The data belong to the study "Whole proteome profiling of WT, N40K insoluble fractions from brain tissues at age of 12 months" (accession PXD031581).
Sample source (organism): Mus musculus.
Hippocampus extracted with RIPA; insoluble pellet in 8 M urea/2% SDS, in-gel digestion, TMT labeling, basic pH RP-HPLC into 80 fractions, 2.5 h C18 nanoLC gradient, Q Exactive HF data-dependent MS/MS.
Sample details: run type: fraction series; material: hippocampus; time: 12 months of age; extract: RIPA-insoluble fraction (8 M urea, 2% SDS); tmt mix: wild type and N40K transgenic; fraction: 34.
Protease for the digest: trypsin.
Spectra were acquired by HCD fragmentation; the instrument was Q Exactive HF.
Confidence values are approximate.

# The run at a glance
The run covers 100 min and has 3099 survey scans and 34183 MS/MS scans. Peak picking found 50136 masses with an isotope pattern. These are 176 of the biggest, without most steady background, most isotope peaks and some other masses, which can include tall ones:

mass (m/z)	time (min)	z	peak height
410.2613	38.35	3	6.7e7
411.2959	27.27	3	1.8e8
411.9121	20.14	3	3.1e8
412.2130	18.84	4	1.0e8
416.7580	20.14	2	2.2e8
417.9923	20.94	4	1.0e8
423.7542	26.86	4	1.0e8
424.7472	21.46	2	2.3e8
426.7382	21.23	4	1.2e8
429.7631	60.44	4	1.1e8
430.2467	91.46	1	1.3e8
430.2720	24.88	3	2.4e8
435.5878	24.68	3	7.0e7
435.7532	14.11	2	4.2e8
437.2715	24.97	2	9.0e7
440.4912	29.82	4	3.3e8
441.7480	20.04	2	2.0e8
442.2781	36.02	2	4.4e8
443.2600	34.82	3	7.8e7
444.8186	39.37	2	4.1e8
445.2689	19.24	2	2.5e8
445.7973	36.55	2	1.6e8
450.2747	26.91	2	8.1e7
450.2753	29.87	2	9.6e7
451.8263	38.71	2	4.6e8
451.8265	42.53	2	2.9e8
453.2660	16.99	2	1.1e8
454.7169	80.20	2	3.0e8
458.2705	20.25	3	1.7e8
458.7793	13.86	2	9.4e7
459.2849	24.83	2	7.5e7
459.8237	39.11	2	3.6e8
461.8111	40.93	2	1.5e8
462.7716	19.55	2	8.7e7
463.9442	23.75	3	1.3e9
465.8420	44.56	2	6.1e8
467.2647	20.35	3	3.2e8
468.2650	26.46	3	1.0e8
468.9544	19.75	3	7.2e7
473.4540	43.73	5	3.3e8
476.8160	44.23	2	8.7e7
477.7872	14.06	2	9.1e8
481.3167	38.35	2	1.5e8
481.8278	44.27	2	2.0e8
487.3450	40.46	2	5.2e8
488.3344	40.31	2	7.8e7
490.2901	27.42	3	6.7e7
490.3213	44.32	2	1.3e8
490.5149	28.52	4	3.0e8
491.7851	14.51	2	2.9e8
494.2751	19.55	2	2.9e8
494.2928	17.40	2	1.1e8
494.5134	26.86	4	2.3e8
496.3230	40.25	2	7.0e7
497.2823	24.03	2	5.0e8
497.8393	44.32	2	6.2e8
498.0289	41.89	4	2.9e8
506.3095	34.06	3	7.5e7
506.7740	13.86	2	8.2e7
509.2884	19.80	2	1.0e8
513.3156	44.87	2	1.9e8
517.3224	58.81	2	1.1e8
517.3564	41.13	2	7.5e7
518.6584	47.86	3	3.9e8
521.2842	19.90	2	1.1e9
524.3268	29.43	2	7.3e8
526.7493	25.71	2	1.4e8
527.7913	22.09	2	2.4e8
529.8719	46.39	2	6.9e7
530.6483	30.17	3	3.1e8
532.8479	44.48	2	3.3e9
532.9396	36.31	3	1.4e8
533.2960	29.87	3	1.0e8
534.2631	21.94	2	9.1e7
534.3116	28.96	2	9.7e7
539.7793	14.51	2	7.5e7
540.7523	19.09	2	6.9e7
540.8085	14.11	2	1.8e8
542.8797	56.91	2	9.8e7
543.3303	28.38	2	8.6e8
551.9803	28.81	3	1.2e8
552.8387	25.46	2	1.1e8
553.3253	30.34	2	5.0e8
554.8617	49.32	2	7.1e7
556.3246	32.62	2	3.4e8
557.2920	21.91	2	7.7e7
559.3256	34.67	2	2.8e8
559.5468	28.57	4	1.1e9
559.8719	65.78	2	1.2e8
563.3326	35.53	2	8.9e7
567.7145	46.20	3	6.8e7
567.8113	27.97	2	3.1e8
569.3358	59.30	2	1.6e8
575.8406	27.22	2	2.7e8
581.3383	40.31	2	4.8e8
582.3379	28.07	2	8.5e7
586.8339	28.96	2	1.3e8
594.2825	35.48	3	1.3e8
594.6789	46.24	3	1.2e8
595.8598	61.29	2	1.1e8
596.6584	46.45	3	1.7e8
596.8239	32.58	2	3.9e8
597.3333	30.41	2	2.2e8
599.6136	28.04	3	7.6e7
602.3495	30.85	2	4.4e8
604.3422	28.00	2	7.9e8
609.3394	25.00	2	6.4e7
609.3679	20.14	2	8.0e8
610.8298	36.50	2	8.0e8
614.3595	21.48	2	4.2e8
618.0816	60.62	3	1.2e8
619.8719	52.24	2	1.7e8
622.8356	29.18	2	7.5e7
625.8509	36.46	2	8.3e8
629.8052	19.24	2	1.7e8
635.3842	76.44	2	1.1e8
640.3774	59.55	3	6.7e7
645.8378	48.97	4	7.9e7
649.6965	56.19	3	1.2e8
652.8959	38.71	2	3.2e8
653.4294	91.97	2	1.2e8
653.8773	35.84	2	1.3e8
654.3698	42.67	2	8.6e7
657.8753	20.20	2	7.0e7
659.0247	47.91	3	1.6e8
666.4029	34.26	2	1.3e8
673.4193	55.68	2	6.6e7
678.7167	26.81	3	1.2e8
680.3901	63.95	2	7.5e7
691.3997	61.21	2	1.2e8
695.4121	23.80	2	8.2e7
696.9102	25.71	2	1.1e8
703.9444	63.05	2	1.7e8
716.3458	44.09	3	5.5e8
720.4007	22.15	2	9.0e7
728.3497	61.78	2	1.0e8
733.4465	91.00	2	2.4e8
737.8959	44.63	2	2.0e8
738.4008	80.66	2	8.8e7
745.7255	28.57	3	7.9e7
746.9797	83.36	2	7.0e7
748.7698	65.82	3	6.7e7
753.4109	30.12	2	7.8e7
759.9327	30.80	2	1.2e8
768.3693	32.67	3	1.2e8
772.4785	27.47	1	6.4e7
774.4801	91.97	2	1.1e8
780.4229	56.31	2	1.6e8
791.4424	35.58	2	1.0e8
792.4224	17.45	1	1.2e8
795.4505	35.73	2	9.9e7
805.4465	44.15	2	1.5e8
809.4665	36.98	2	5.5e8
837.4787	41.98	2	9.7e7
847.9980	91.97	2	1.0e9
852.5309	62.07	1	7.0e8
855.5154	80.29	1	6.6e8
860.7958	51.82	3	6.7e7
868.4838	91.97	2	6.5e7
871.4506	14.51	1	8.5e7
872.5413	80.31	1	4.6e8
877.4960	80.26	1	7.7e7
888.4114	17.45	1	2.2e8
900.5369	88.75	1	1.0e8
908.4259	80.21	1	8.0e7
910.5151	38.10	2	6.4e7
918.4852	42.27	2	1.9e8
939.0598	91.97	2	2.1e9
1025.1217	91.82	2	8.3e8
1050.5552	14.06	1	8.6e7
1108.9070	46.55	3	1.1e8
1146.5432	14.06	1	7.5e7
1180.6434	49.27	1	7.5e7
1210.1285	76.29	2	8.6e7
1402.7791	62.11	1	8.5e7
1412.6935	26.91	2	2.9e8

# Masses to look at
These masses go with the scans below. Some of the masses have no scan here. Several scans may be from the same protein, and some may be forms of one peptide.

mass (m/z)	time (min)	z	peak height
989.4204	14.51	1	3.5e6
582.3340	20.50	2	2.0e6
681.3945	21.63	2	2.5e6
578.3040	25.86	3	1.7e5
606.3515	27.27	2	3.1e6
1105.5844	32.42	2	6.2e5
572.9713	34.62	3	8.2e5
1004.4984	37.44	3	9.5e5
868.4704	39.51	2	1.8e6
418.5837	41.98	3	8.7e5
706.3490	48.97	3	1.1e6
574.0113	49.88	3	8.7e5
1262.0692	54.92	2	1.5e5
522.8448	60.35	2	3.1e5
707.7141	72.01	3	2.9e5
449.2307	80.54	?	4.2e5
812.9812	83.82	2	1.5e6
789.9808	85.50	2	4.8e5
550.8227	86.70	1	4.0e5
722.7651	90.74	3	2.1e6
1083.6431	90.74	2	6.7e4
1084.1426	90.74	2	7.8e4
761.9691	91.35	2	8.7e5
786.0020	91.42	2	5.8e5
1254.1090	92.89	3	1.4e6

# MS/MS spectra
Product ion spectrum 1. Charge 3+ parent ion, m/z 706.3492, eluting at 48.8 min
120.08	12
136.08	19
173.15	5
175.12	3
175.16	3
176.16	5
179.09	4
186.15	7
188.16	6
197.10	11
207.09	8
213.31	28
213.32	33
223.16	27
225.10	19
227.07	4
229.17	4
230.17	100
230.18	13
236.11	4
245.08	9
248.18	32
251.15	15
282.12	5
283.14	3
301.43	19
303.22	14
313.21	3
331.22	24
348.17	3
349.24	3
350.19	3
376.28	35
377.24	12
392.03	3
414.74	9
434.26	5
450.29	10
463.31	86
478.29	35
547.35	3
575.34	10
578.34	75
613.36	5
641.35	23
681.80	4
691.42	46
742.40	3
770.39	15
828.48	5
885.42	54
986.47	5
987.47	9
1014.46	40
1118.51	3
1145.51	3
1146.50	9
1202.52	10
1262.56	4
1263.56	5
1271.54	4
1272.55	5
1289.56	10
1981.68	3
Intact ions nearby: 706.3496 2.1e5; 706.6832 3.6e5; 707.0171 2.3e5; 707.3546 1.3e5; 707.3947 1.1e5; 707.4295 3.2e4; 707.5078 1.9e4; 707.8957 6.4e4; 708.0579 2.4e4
Labelled peaks:
* 376.28 = y1
* 463.31 = y2
* 578.34 = y3
* 691.42 = y4
* 828.48 = y5
* 414.74 = y5(2+)
* 331.22 = b1
* 478.29 = b2
* 641.35 = b3
* 770.39 = b4
* 885.42 = b5
* 1014.46 = b6
* 1145.51 = b7
* 1202.52 = b8
* 1289.56 = b9
* 223.16 = y2-18(2+)
* 1271.54 = b9-18
* 303.22 = a1
* 450.29 = a2
* 613.36 = a3
* 742.40 = a4
* 986.47 = a6
* 197.10 = int SH-28
* 207.09 = int SH-18
* 225.10 = int SH
* 227.07 = int ED-18
* 245.08 = int ED
* 251.15 = int HL
* 282.12 = int GSH
* 120.08 = F immonium
* 136.08 = Y immonium
* 230.17 = cleaved tag
* 1272.55 = b9-18 iso1
Top candidate: (tmt)-TFYEDEMGSHLDSK(tmt)
Reliability: confident

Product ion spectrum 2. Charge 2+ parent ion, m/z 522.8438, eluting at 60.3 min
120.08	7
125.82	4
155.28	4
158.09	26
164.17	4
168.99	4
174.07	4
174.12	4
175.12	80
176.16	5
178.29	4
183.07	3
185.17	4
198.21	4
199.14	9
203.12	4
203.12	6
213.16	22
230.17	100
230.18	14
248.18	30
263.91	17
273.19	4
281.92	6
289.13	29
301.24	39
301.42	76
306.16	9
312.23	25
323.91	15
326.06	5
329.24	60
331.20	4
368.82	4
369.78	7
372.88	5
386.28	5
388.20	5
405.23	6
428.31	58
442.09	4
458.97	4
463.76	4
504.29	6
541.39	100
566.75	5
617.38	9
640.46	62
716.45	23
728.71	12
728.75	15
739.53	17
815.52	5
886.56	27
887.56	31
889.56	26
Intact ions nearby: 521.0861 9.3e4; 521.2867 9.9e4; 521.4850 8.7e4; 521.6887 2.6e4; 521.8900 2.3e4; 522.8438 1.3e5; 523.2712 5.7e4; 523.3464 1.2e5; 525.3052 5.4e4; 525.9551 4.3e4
Labelled peaks:
* 175.12 = y1
* 306.16 = y2
* 405.23 = y3
* 504.29 = y4
* 617.38 = y5
* 716.45 = y6
* 329.24 = b1
* 428.31 = b2
* 541.39 = b3
* 640.46 = b4
* 739.53 = b5
* 158.09 = y1-17
* 289.13 = y2-17
* 388.20 = y3-17
* 301.24 = a1
* 185.17 = int VI-28
* 199.14 = int VV
* 213.16 = int VI
* 312.23 = int VIV
* 230.17 = cleaved tag
Top candidate: (tmt)-VVIVVMR
Reliability: probable
Lower-ranked matches: (tmt)-VVLVVMR (unlikely)

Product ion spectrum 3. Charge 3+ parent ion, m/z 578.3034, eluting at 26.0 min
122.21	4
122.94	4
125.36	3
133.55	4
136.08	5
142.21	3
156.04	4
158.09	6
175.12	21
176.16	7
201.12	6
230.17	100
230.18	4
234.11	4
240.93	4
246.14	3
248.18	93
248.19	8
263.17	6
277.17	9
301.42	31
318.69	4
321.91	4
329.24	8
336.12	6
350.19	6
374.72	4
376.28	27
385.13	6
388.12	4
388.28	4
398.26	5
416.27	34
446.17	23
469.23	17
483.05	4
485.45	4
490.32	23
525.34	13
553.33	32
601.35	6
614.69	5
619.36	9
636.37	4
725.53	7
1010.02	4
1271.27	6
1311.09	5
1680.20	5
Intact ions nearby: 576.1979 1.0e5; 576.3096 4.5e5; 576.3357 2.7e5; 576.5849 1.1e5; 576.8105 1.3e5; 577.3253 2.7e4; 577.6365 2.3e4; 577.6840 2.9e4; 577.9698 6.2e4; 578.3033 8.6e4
Labelled peaks:
* 376.28 = y1
* 490.32 = y2
* 619.36 = y3
* 329.24 = b1
* 416.27 = b2
* 553.33 = b3
* 277.17 = b3(2+)
* 601.35 = y3-18
* 398.26 = b2-18
* 636.37 = b4-64
* 388.28 = a2
* 525.34 = a3
* 230.17 = cleaved tag
Top candidate: (tmt)-VSHM(ox)GEDLENK(tmt)
Reliability: confident

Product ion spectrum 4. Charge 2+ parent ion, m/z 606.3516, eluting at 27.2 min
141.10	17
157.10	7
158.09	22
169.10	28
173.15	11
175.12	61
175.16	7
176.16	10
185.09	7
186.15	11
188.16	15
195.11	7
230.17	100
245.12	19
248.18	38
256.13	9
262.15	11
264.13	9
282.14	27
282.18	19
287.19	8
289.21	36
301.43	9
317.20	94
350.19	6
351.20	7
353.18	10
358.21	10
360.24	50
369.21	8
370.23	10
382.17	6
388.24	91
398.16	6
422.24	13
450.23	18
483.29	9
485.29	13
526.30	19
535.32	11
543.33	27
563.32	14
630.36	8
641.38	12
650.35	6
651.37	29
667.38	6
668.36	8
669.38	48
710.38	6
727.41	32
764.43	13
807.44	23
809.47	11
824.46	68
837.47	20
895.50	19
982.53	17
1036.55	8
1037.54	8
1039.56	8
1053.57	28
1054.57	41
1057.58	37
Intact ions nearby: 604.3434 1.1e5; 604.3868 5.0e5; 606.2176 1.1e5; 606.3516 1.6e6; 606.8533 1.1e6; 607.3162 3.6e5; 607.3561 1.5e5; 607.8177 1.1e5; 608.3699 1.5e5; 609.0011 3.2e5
Labelled peaks:
* 175.12 = y1
* 262.15 = y2
* 543.33 = y5
* 630.36 = y6
* 727.41 = y7
* 824.46 = y8
* 895.50 = y9
* 317.20 = b1
* 388.24 = b2
* 485.29 = b3
* 669.38 = b5
* 837.47 = b7
* 158.09 = y1-17
* 245.12 = y2-17
* 358.21 = y3-17
* 526.30 = y5-17
* 710.38 = y7-17
* 807.44 = y8-17
* 370.23 = b2-18
* 651.37 = b5-18
* 289.21 = a1
* 360.24 = a2
* 641.38 = a5
* 809.47 = a7
* 141.10 = int AP-28
* 157.10 = int PS-28
* 169.10 = int AP
* 185.09 = int PS
* 195.11 = int PP
* 256.13 = int SPA
* 264.13 = int PPS-18
* 282.14 = int PPS
* 282.18 = int PAL
* 353.18 = int APPS
* 369.21 = int SPAL
* 450.23 = int PPSPA
* 563.32 = int PPSPAL
* 230.17 = cleaved tag
Top candidate: (tmt)-SAPPSPALSR
Reliability: confident

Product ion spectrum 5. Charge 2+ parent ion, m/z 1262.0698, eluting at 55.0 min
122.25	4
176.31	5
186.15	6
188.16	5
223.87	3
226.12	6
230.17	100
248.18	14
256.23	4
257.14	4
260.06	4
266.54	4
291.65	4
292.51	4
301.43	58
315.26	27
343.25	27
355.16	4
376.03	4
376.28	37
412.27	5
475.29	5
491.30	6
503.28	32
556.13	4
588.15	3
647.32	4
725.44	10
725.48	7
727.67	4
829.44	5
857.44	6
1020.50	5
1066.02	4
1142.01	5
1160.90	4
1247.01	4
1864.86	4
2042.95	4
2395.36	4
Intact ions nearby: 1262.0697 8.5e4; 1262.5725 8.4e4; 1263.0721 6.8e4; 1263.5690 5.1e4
Labelled peaks:
* 376.28 = y1
* 491.30 = y2
* 343.25 = b1
* 503.28 = b2
* 857.44 = b5
* 1020.50 = b6
* 315.26 = a1
* 475.29 = a2
* 829.44 = a5
* 355.16 = int PQE
* 230.17 = cleaved tag
Top candidate: (tmt)-IC(cam)PQEYTC(cam)C(cam)TTEMEDK(tmt)
Reliability: probable

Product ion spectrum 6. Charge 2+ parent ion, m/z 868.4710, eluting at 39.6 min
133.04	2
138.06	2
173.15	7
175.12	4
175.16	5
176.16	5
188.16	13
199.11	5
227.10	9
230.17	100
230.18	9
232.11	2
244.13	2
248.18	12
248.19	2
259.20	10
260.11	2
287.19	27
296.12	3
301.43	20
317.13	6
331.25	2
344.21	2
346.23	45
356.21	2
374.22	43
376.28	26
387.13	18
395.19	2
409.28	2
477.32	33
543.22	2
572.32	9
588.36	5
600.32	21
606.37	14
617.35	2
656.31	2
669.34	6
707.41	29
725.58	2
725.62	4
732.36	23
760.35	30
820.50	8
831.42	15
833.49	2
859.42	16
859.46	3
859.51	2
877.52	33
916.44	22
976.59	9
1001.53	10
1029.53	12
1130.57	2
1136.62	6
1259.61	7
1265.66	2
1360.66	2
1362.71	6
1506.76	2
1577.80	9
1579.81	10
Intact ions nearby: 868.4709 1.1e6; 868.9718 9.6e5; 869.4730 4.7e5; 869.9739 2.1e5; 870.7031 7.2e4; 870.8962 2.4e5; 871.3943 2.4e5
Labelled peaks:
* 376.28 = y1
* 477.32 = y2
* 606.37 = y3
* 707.41 = y4
* 820.50 = y5
* 877.52 = y6
* 976.59 = y7
* 1136.62 = y8
* 1265.66 = y9
* 1362.71 = y10
* 287.19 = b1
* 374.22 = b2
* 600.32 = b4
* 760.35 = b5
* 859.42 = b6
* 916.44 = b7
* 1029.53 = b8
* 1130.57 = b9
* 1259.61 = b10
* 1360.66 = b11
* 588.36 = y3-18
* 859.51 = y6-18
* 356.21 = b2-18
* 259.20 = a1
* 346.23 = a2
* 572.32 = a4
* 732.36 = a5
* 831.42 = a6
* 1001.53 = a8
* 859.46 = prec-18(2+)
* 199.11 = int PE-28
* 227.10 = int PE
* 232.11 = int C(cam)V-28
* 260.11 = int C(cam)V
* 317.13 = int C(cam)VG
* 387.13 = int PEC(cam)
* 543.22 = int PEC(cam)VG
* 656.31 = int PEC(cam)VGL
* 133.04 = C(cam) immonium
* 230.17 = cleaved tag
Top candidate: (tmt)-GSPEC(cam)VGLTETK(tmt)
Reliability: confident

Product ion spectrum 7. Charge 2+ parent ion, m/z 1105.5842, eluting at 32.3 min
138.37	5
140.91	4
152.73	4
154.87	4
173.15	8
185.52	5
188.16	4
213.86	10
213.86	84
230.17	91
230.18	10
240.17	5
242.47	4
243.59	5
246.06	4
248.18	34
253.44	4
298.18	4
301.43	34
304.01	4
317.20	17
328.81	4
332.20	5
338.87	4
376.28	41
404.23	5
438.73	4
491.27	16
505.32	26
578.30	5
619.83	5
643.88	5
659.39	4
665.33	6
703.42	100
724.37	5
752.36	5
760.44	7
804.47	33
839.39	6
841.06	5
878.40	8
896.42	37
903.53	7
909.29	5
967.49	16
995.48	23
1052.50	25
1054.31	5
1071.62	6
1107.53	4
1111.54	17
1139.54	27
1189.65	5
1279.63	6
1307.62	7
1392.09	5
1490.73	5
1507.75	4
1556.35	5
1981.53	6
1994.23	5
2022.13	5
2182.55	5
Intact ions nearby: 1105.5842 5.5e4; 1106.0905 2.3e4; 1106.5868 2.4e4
Labelled peaks:
* 376.28 = y1
* 505.32 = y2
* 703.42 = y4
* 804.47 = y5
* 903.53 = y6
* 1071.62 = y8
* 317.20 = b1
* 404.23 = b2
* 491.27 = b3
* 578.30 = b4
* 665.33 = b5
* 752.36 = b6
* 839.39 = b7
* 896.42 = b8
* 995.48 = b9
* 1052.50 = b10
* 1139.54 = b11
* 1307.62 = b13
* 1507.75 = b15
* 878.40 = b8-18
* 724.37 = a6
* 967.49 = a9
* 1111.54 = a11
* 1279.63 = a13
* 230.17 = cleaved tag
Top candidate: (tmt)-SSSSSSSGVGSPAVTPTEK(tmt)
Reliability: confident

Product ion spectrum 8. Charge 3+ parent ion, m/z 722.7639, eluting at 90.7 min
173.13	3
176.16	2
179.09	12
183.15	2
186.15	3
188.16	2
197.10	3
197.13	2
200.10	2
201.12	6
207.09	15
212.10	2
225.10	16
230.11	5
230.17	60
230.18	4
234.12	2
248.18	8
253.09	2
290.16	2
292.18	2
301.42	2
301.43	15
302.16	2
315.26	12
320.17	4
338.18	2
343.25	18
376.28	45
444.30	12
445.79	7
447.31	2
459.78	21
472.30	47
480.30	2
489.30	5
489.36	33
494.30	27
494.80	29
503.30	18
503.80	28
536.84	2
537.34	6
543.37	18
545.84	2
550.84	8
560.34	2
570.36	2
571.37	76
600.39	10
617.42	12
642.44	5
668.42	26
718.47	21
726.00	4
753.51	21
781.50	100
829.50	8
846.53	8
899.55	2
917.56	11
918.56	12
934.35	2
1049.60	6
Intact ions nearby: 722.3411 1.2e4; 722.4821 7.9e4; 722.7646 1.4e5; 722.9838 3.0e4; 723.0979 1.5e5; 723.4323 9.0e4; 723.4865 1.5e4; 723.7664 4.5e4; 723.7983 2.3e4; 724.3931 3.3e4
Labelled peaks:
* 376.28 = y1
* 489.36 = y2
* 617.42 = y3
* 718.47 = y4
* 846.53 = y5
* 917.56 = y6
* 343.25 = b1
* 472.30 = b2
* 571.37 = b3
* 668.42 = b4
* 781.50 = b5
* 918.56 = b6
* 459.78 = b6(2+)
* 503.30 = b7(2+)
* 600.39 = y3-17
* 829.50 = y5-17
* 899.55 = y6-18
* 494.30 = b7-18(2+)
* 550.84 = b8-18(2+)
* 315.26 = a1
* 444.30 = a2
* 543.37 = a3
* 753.51 = a5
* 173.13 = int SL-28
* 197.10 = int HS-28
* 197.13 = int VP
* 200.10 = int AQ
* 201.12 = int SL
* 207.09 = int HS-18
* 212.10 = int QT-18
* 225.10 = int HS
* 230.11 = int QT
* 320.17 = int LHS-18
* 338.18 = int LHS
* 230.17 = cleaved tag
* 494.80 = b7-18(2+) iso1
Top candidate: (tmt)-IEVPLHSLMAQTQLK(tmt)
Reliability: confident

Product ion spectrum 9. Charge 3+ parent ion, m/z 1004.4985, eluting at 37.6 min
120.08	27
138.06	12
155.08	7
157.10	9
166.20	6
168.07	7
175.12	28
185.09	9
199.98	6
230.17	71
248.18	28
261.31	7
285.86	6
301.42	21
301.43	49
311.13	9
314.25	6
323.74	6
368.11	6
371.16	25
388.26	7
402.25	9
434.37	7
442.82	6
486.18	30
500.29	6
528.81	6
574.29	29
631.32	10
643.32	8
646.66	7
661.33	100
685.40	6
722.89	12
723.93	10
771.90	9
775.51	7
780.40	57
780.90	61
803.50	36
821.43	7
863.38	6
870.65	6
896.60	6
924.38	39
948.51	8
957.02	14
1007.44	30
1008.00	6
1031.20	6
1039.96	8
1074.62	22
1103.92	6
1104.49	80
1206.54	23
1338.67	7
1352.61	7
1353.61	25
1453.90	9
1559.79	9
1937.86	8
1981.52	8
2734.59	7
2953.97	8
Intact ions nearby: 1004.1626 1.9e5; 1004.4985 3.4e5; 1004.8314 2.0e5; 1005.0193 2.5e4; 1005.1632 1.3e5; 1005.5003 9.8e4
Labelled peaks:
* 175.12 = y1
* 574.29 = y5
* 661.33 = y6
* 863.38 = y8
* 1007.44 = y10
* 1104.49 = y11
* 1352.61 = y13
* 803.50 = b3
* 402.25 = b3(2+)
* 1074.62 = b6
* 722.89 = b10(2+)
* 1559.79 = b11
* 780.40 = b11(2+)
* 643.32 = y6-18
* 528.81 = b6-18(2+)
* 821.43 = b12-17(2+)
* 775.51 = a3
* 155.08 = int PG
* 157.10 = int PS-28
* 185.09 = int PS
* 371.16 = int PGTD
* 486.18 = int PGTDD
* 120.08 = F immonium
* 230.17 = cleaved tag
* 780.90 = b11(2+) iso1
* 1353.61 = y13 iso1
Top candidate: (tmt)-SK(tmt)EPSSPGTDDVFTPGSSDSPSSQR picked at isotope +1
Reliability: probable

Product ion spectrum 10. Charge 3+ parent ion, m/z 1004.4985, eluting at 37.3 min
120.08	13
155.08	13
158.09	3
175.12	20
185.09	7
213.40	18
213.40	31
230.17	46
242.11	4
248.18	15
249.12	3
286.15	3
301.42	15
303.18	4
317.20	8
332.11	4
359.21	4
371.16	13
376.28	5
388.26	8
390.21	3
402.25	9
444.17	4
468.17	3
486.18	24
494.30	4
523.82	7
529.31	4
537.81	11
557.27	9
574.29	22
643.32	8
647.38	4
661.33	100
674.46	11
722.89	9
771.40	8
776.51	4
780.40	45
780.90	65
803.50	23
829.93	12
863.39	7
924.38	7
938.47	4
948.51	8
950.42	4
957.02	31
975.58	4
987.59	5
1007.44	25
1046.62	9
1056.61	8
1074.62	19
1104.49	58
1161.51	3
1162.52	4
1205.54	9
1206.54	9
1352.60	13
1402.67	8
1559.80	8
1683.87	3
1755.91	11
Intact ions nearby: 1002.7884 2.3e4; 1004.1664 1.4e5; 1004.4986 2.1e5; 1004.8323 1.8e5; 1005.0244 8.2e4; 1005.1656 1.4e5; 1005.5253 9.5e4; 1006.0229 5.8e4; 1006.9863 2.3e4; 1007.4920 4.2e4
Labelled peaks:
* 175.12 = y1
* 303.18 = y2
* 390.21 = y3
* 574.29 = y5
* 661.33 = y6
* 863.39 = y8
* 950.42 = y9
* 1007.44 = y10
* 1104.49 = y11
* 1205.54 = y12
* 1352.60 = y13
* 317.20 = b1
* 674.46 = b2
* 803.50 = b3
* 402.25 = b3(2+)
* 987.59 = b5
* 494.30 = b5(2+)
* 1074.62 = b6
* 537.81 = b6(2+)
* 722.89 = b10(2+)
* 1559.80 = b11
* 780.40 = b11(2+)
* 829.93 = b12(2+)
* 158.09 = y1-17
* 286.15 = y2-17
* 557.27 = y5-17
* 643.32 = y6-18
* 1056.61 = b6-18
* 771.40 = b11-18(2+)
* 1046.62 = a6
* 155.08 = int PG
* 185.09 = int PS
* 242.11 = int SPG
* 249.12 = int FT
* 332.11 = int TDD
* 371.16 = int PGTD
* 444.17 = int PGSSD
* 486.18 = int PGTDD
* 120.08 = F immonium
* 230.17 = cleaved tag
* 780.90 = b11(2+) iso1
* 1206.54 = y12 iso1
Top candidate: (tmt)-SK(tmt)EPSSPGTDDVFTPGSSDSPSSQR picked at isotope +1
Reliability: confident

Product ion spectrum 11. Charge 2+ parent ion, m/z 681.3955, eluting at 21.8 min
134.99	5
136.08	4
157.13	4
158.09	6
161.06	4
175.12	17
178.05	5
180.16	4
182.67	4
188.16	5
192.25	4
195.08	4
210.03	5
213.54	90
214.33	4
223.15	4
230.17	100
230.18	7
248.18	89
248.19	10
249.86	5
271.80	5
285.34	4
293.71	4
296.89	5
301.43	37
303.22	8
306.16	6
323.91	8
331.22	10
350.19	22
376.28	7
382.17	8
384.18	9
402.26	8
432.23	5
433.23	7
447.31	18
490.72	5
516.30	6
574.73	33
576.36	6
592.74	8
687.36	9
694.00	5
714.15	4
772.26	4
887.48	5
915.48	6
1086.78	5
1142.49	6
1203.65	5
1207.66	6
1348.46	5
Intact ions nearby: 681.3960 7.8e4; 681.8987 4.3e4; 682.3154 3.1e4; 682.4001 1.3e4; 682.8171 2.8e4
Labelled peaks:
* 376.28 = y1
* 447.31 = y2
* 576.36 = y3
* 331.22 = b1
* 402.26 = b2
* 516.30 = b3
* 687.36 = b5
* 915.48 = b7
* 303.22 = a1
* 887.48 = a7
* 230.17 = cleaved tag
Top candidate: (tmt)-TANGNVEAK(tmt)
Reliability: probable

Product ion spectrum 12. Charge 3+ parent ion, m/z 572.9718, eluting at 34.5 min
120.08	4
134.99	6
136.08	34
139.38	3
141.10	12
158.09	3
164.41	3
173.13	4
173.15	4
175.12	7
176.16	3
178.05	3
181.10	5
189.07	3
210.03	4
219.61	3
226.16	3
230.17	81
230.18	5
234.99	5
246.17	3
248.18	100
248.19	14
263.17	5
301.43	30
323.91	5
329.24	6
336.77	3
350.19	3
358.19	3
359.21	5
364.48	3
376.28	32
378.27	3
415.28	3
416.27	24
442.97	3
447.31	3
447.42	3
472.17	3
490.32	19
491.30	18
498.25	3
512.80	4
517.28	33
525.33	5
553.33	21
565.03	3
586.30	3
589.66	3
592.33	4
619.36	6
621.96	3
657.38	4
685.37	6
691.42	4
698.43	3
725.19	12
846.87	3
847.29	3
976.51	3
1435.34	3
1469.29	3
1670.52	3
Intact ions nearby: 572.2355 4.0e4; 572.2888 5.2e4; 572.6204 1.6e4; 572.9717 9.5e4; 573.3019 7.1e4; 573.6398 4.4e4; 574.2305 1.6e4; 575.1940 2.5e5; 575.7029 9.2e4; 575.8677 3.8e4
Relative to scan 3, this peptide measures about 15.99 Da lighter. Recurring here: scan 3's b1, b2, b3, y1, y2 and y3.
Labelled peaks:
* 376.28 = y1
* 490.32 = y2
* 619.36 = y3
* 976.51 = y6
* 329.24 = b1
* 416.27 = b2
* 553.33 = b3
* 525.33 = a3
* 230.17 = cleaved tag
Top candidate: (tmt)-VSHMGEDLENK(tmt)
Reliability: confident

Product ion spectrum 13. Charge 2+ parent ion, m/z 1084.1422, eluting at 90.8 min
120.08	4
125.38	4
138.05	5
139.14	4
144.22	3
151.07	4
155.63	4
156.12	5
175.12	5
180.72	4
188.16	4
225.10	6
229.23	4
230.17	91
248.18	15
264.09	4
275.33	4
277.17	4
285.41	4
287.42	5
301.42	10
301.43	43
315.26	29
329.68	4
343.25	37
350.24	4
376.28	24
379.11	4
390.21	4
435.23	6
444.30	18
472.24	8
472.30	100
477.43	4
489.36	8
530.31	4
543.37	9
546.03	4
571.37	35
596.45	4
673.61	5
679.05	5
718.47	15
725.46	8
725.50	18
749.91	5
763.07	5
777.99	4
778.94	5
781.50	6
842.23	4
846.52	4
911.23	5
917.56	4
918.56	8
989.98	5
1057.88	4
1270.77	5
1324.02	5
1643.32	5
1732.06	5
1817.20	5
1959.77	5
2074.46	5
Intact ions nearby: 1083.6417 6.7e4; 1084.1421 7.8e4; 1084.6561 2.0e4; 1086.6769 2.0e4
Labelled peaks:
* 376.28 = y1
* 489.36 = y2
* 718.47 = y4
* 846.52 = y5
* 917.56 = y6
* 343.25 = b1
* 472.30 = b2
* 571.37 = b3
* 781.50 = b5
* 918.56 = b6
* 315.26 = a1
* 444.30 = a2
* 543.37 = a3
* 225.10 = int HS
* 435.23 = int PLHS
* 230.17 = cleaved tag
Top candidate: (tmt)-IEVPLHSLMAQTQLK(tmt) picked at isotope +1
Reliability: confident

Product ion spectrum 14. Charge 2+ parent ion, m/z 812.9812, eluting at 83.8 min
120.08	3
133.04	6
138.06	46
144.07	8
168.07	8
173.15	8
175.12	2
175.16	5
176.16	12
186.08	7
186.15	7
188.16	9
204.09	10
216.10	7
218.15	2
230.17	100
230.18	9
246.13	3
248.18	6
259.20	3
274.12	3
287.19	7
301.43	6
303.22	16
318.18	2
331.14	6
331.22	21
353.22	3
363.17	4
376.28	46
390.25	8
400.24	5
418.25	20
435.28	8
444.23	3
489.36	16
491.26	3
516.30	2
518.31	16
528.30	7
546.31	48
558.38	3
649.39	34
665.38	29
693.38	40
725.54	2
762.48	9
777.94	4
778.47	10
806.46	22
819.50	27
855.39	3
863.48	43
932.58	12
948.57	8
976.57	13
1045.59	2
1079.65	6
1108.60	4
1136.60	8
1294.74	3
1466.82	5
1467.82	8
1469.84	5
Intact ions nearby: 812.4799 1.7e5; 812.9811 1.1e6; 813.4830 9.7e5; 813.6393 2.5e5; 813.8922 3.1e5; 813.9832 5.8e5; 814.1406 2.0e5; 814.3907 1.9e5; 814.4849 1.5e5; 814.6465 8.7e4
Labelled peaks:
* 376.28 = y1
* 489.36 = y2
* 649.39 = y3
* 762.48 = y4
* 819.50 = y5
* 932.58 = y6
* 1079.65 = y7
* 1294.74 = y9
* 331.22 = b1
* 418.25 = b2
* 546.31 = b3
* 693.38 = b4
* 806.46 = b5
* 863.48 = b6
* 976.57 = b7
* 1136.60 = b8
* 400.24 = b2-18
* 528.30 = b3-18
* 303.22 = a1
* 390.25 = a2
* 518.31 = a3
* 665.38 = a4
* 778.47 = a5
* 948.57 = a7
* 1108.60 = a8
* 216.10 = int SQ
* 246.13 = int IC(cam)-28
* 274.12 = int IC(cam)
* 318.18 = int FLG
* 331.14 = int GIC(cam)
* 363.17 = int SQF
* 444.23 = int LGIC(cam)
* 120.08 = F immonium
* 133.04 = C(cam) immonium
* 230.17 = cleaved tag
Top candidate: (tmt)-TSQFLGIC(cam)IK(tmt)
Reliability: confident

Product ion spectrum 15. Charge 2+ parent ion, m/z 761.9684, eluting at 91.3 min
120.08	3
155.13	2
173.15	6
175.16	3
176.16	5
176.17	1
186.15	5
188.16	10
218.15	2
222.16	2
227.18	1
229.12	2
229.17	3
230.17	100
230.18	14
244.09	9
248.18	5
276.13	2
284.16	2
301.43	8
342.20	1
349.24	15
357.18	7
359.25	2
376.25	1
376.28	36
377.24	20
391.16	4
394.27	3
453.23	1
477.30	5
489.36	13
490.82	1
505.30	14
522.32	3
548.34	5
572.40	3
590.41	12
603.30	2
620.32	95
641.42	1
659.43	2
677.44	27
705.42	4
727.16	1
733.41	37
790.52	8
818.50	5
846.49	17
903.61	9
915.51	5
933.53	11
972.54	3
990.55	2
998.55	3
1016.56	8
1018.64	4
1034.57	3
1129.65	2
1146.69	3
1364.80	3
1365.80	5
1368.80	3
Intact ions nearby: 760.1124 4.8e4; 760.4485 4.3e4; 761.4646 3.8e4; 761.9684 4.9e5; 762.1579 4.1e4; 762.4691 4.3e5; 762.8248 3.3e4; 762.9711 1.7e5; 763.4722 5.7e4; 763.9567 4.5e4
Labelled peaks:
* 376.28 = y1
* 489.36 = y2
* 590.41 = y3
* 677.44 = y4
* 790.52 = y5
* 903.61 = y6
* 1018.64 = y7
* 1146.69 = y8
* 377.24 = b1
* 505.30 = b2
* 620.32 = b3
* 733.41 = b4
* 846.49 = b5
* 933.53 = b6
* 1034.57 = b7
* 359.25 = y1-17
* 572.40 = y3-18
* 659.43 = y4-18
* 603.30 = b3-17
* 915.51 = b6-18
* 1016.56 = b7-18
* 1129.65 = b8-18
* 349.24 = a1
* 477.30 = a2
* 705.42 = a4
* 818.50 = a5
* 227.18 = int LI
* 229.12 = int DL
* 244.09 = int QD
* 342.20 = int DLI
* 357.18 = int QDL
* 120.08 = F immonium
* 230.17 = cleaved tag
Top candidate: (tmt)-FQDLISTIK(tmt)
Reliability: confident

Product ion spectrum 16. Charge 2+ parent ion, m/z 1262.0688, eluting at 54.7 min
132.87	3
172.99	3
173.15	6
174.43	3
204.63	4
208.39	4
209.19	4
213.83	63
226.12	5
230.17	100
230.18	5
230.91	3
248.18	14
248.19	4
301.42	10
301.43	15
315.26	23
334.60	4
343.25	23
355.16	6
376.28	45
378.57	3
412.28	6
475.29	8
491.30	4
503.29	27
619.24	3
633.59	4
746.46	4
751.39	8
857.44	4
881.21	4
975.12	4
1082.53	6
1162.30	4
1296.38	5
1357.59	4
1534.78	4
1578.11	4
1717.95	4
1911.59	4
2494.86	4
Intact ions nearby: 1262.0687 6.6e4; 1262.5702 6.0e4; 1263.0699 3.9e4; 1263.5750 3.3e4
Same precursor as scan 5 and at about the same time. Recurring here: that scan's b1, b2, b5, y1 and y2.
Labelled peaks:
* 376.28 = y1
* 491.30 = y2
* 751.39 = y4
* 1082.53 = y7
* 343.25 = b1
* 503.29 = b2
* 857.44 = b5
* 315.26 = a1
* 475.29 = a2
* 355.16 = int PQE
* 230.17 = cleaved tag
Top candidate: (tmt)-IC(cam)PQEYTC(cam)C(cam)TTEMEDK(tmt)
Reliability: probable

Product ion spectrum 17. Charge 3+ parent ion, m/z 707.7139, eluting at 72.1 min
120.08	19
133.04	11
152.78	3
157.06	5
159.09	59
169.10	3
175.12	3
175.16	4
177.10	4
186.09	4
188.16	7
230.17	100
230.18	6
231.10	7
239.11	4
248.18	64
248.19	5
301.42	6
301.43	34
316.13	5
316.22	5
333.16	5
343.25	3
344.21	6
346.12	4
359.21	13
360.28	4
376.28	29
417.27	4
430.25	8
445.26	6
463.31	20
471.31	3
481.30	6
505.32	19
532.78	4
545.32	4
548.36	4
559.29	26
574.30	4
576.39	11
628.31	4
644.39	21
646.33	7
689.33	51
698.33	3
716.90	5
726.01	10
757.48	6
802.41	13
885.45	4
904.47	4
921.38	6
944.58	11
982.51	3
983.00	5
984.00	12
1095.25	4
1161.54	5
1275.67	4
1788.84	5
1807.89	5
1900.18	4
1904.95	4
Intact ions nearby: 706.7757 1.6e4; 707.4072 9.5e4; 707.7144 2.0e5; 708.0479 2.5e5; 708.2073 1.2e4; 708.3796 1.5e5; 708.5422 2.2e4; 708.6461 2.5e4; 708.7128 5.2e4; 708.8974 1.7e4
Labelled peaks:
* 376.28 = y1
* 505.32 = y2
* 545.32 = y6(2+)
* 716.90 = y9(2+)
* 344.21 = b1
* 445.26 = b2
* 574.30 = b3
* 689.33 = b4
* 802.41 = b5
* 1161.54 = b8
* 644.39 = y3-17
* 757.48 = y4-17
* 885.45 = b6-18
* 316.22 = a1
* 417.27 = a2
* 346.12 = int TED
* 159.09 = W immonium
* 230.17 = cleaved tag
Top candidate: (tmt)-NTEDLTEEWLREK(tmt)
Reliability: confident

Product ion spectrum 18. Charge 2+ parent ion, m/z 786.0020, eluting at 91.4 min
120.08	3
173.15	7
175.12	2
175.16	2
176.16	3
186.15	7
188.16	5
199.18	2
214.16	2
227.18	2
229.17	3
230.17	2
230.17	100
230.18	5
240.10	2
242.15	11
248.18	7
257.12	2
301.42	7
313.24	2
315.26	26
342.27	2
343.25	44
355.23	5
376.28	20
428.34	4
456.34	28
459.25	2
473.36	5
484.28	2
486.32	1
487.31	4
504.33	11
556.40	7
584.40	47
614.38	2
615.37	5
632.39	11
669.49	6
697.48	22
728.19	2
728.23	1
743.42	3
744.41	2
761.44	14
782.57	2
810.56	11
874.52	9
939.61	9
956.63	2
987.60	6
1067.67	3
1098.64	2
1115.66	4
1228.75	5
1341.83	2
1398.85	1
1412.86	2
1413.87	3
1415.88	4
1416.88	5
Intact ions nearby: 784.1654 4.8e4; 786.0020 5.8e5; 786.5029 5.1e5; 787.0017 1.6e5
Labelled peaks:
* 376.28 = y1
* 504.33 = y2
* 632.39 = y3
* 761.44 = y4
* 874.52 = y5
* 987.60 = y6
* 1115.66 = y7
* 1228.75 = y8
* 343.25 = b1
* 456.34 = b2
* 584.40 = b3
* 697.48 = b4
* 810.56 = b5
* 939.61 = b6
* 1067.67 = b7
* 486.32 = y2-18
* 487.31 = y2-17
* 614.38 = y3-18
* 615.37 = y3-17
* 743.42 = y4-18
* 744.41 = y4-17
* 1098.64 = y7-17
* 315.26 = a1
* 428.34 = a2
* 556.40 = a3
* 669.49 = a4
* 782.57 = a5
* 199.18 = int LI-28
* 214.16 = int LQ-28
* 227.18 = int LI
* 242.15 = int LQ
* 257.12 = int QQ
* 355.23 = int LQL
* 484.28 = int QLIE
* 230.17 = cleaved tag
Top candidate: (tmt)-LLQLIEQQK(tmt)
Reliability: confident

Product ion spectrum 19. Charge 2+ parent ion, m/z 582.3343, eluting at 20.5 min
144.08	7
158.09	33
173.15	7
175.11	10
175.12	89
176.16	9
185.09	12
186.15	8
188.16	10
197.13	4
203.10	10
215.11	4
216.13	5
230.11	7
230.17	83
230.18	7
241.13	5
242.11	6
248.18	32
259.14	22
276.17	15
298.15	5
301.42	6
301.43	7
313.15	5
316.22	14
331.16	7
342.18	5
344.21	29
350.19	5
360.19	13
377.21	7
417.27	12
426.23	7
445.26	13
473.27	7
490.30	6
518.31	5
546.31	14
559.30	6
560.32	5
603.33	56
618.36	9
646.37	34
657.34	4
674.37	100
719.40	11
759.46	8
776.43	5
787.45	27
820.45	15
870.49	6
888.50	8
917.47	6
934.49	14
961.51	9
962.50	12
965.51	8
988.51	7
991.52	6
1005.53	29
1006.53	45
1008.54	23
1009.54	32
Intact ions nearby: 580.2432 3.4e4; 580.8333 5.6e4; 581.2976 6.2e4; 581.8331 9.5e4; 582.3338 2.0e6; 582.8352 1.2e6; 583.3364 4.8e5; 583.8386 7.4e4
Labelled peaks:
* 175.12 = y1
* 276.17 = y2
* 377.21 = y3
* 490.30 = y4
* 618.36 = y6
* 719.40 = y7
* 820.45 = y8
* 344.21 = b1
* 445.26 = b2
* 546.31 = b3
* 603.33 = b4
* 674.37 = b5
* 787.45 = b6
* 888.50 = b7
* 158.09 = y1-17
* 259.14 = y2-17
* 360.19 = y3-17
* 473.27 = y4-17
* 657.34 = b5-17
* 870.49 = b7-18
* 316.22 = a1
* 417.27 = a2
* 518.31 = a3
* 646.37 = a5
* 759.46 = a6
* 175.11 = int TT-28
* 185.09 = int TT-18
* 203.10 = int TT
* 230.11 = int TGA
* 331.16 = int TTGA
* 230.17 = cleaved tag
Top candidate: (tmt)-NTTGALTTR
Reliability: confident

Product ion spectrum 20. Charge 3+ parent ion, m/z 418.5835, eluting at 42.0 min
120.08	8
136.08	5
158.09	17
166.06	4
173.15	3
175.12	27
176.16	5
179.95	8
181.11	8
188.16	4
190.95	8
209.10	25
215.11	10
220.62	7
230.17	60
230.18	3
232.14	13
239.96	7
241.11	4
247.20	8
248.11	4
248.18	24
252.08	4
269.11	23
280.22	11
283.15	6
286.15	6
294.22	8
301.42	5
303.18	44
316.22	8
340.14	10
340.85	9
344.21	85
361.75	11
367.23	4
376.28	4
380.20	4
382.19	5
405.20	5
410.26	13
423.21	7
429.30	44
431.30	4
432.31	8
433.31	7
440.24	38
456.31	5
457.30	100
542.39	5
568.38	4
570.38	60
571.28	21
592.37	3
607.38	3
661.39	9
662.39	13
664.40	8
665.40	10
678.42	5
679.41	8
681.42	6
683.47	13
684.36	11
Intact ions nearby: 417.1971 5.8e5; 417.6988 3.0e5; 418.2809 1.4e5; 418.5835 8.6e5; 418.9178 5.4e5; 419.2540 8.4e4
Labelled peaks:
* 175.12 = y1
* 232.14 = y2
* 303.18 = y3
* 440.24 = y4
* 220.62 = y4(2+)
* 571.28 = y5
* 684.36 = y6
* 344.21 = b1
* 457.30 = b2
* 570.38 = b3
* 683.47 = b4
* 158.09 = y1-17
* 215.11 = y2-17
* 286.15 = y3-17
* 423.21 = y4-17
* 316.22 = a1
* 429.30 = a2
* 542.39 = a3
* 181.11 = int HA-28
* 209.10 = int HA
* 241.11 = int MH-28
* 269.11 = int MH
* 340.14 = int MHA
* 382.19 = int LMH
* 230.17 = cleaved tag
Top candidate: (tmt)-NILLMHAGR
Reliability: confident

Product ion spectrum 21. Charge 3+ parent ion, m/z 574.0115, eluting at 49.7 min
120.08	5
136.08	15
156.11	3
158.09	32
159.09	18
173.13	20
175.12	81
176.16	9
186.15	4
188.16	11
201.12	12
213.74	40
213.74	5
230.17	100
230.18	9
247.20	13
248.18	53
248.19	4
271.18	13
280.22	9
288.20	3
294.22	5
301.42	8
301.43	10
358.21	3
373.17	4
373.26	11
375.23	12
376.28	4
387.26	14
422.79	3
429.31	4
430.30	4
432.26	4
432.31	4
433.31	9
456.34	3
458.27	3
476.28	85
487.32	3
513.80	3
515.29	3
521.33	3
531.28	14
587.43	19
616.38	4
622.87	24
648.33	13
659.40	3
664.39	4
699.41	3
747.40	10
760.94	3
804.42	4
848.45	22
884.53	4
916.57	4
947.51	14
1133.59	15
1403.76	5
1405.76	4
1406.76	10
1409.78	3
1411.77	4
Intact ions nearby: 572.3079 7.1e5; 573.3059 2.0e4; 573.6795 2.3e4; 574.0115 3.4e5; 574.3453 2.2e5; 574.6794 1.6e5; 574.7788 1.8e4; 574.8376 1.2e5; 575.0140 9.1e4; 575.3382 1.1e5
Labelled peaks:
* 175.12 = y1
* 288.20 = y2
* 375.23 = y3
* 476.28 = y4
* 648.33 = y6
* 747.40 = y7
* 848.45 = y8
* 947.51 = y9
* 1133.59 = y10
* 587.43 = b1
* 294.22 = b1(2+)
* 387.26 = b2(2+)
* 487.32 = b4(2+)
* 622.87 = b7(2+)
* 158.09 = y1-17
* 271.18 = y2-17
* 358.21 = y3-17
* 458.27 = y4-18
* 664.39 = b8-18(2+)
* 173.13 = int VT-28
* 201.12 = int VT
* 373.17 = int TVGD
* 159.09 = W immonium
* 230.17 = cleaved tag
Top candidate: (tmt)-K(tmt)WVTVGDTSLR
Reliability: confident

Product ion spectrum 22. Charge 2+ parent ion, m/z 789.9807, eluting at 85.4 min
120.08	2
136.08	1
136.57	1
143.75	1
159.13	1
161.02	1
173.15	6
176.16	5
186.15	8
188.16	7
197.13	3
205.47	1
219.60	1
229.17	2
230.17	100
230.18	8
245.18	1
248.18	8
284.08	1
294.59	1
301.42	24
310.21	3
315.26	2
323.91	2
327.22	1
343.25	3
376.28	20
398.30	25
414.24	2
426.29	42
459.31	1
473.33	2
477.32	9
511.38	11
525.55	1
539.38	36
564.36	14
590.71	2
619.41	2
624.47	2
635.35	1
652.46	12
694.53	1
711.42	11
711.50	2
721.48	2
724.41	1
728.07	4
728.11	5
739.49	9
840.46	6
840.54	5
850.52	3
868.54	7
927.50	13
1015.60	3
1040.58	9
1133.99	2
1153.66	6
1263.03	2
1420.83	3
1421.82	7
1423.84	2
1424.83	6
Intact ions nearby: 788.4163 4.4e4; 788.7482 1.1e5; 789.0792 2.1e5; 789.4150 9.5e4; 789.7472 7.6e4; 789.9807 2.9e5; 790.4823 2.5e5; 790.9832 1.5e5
Labelled peaks:
* 376.28 = y1
* 477.32 = y2
* 564.36 = y3
* 711.42 = y4
* 840.46 = y5
* 927.50 = y6
* 1040.58 = y7
* 1153.66 = y8
* 327.22 = b1
* 426.29 = b2
* 539.38 = b3
* 652.46 = b4
* 739.49 = b5
* 868.54 = b6
* 1015.60 = b7
* 459.31 = y2-18
* 721.48 = b5-18
* 850.52 = b6-18
* 398.30 = a2
* 511.38 = a3
* 624.47 = a4
* 711.50 = a5
* 840.54 = a6
* 120.08 = F immonium
* 230.17 = cleaved tag
Top candidate: (tmt)-PVLLSEFSTK(tmt)
Reliability: confident

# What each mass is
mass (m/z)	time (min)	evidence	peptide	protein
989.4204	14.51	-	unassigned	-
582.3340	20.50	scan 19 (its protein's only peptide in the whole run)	(tmt)-NTTGALTTR	Abcb1a (rests on one peptide)
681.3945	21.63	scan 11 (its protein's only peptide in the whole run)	(tmt)-TANGNVEAK(tmt)	Mta2 (or a close relative) (rests on one peptide)
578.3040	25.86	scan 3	(tmt)-VSHM(ox)GEDLENK(tmt)	Spice1
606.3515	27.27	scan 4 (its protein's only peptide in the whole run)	(tmt)-SAPPSPALSR	Rims2 (rests on one peptide)
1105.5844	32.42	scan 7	(tmt)-SSSSSSSGVGSPAVTPTEK(tmt)	Srgap3
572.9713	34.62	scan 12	(tmt)-VSHMGEDLENK(tmt)	Spice1
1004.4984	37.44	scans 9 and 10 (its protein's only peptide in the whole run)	(tmt)-SK(tmt)EPSSPGTDDVFTPGSSDSPSSQR picked at isotope +1	Slc9a1 (rests on one peptide)
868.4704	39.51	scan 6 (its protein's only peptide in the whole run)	(tmt)-GSPEC(cam)VGLTETK(tmt)	Stim2 (rests on one peptide)
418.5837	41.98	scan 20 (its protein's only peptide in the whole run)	(tmt)-NILLMHAGR	Cntn5 (rests on one peptide)
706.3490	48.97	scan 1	(tmt)-TFYEDEMGSHLDSK(tmt)	Akap8l
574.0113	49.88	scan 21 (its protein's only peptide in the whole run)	(tmt)-K(tmt)WVTVGDTSLR	Bcl7a (or a close relative) (rests on one peptide)
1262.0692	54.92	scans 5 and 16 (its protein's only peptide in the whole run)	(tmt)-IC(cam)PQEYTC(cam)C(cam)TTEMEDK(tmt)	Gpc6 (rests on one peptide)
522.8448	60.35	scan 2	(tmt)-VVIVVMR	Srgap3 (or a close relative)
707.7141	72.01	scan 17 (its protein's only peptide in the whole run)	(tmt)-NTEDLTEEWLREK(tmt)	Gmfb (rests on one peptide)
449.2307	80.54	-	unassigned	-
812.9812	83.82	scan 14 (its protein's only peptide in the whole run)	(tmt)-TSQFLGIC(cam)IK(tmt)	Mrpl19 (rests on one peptide)
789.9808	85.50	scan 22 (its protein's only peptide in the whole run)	(tmt)-PVLLSEFSTK(tmt)	Ppp1r16b (rests on one peptide)
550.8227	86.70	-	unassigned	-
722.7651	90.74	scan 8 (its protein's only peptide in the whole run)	(tmt)-IEVPLHSLMAQTQLK(tmt)	Hsph1 (rests on one peptide)
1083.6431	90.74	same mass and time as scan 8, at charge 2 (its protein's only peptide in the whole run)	(tmt)-IEVPLHSLMAQTQLK(tmt)	Hsph1 (rests on one peptide)
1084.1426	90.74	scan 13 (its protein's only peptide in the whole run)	(tmt)-IEVPLHSLMAQTQLK(tmt) picked at isotope +1	Hsph1 (rests on one peptide)
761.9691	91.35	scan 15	(tmt)-FQDLISTIK(tmt)	Srgap3
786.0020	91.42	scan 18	(tmt)-LLQLIEQQK(tmt)	Spice1
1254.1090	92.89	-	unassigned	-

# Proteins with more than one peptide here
- Scans 2, 7 and 15: 3 peptides of SLIT-ROBO Rho GTPase-activating protein 3 (Srgap3, Q812A2). These scans cover residues 597-605, 626-632 and 1068-1086 of its 1099 residues. 1 of the peptides could also come from a close relative.
- Scans 3, 12 and 18: 2 peptides of Spindle and centriole-associated protein 1 (Spice1, Q8C804). These scans cover residues 610-620 and 749-757 of its 860 residues.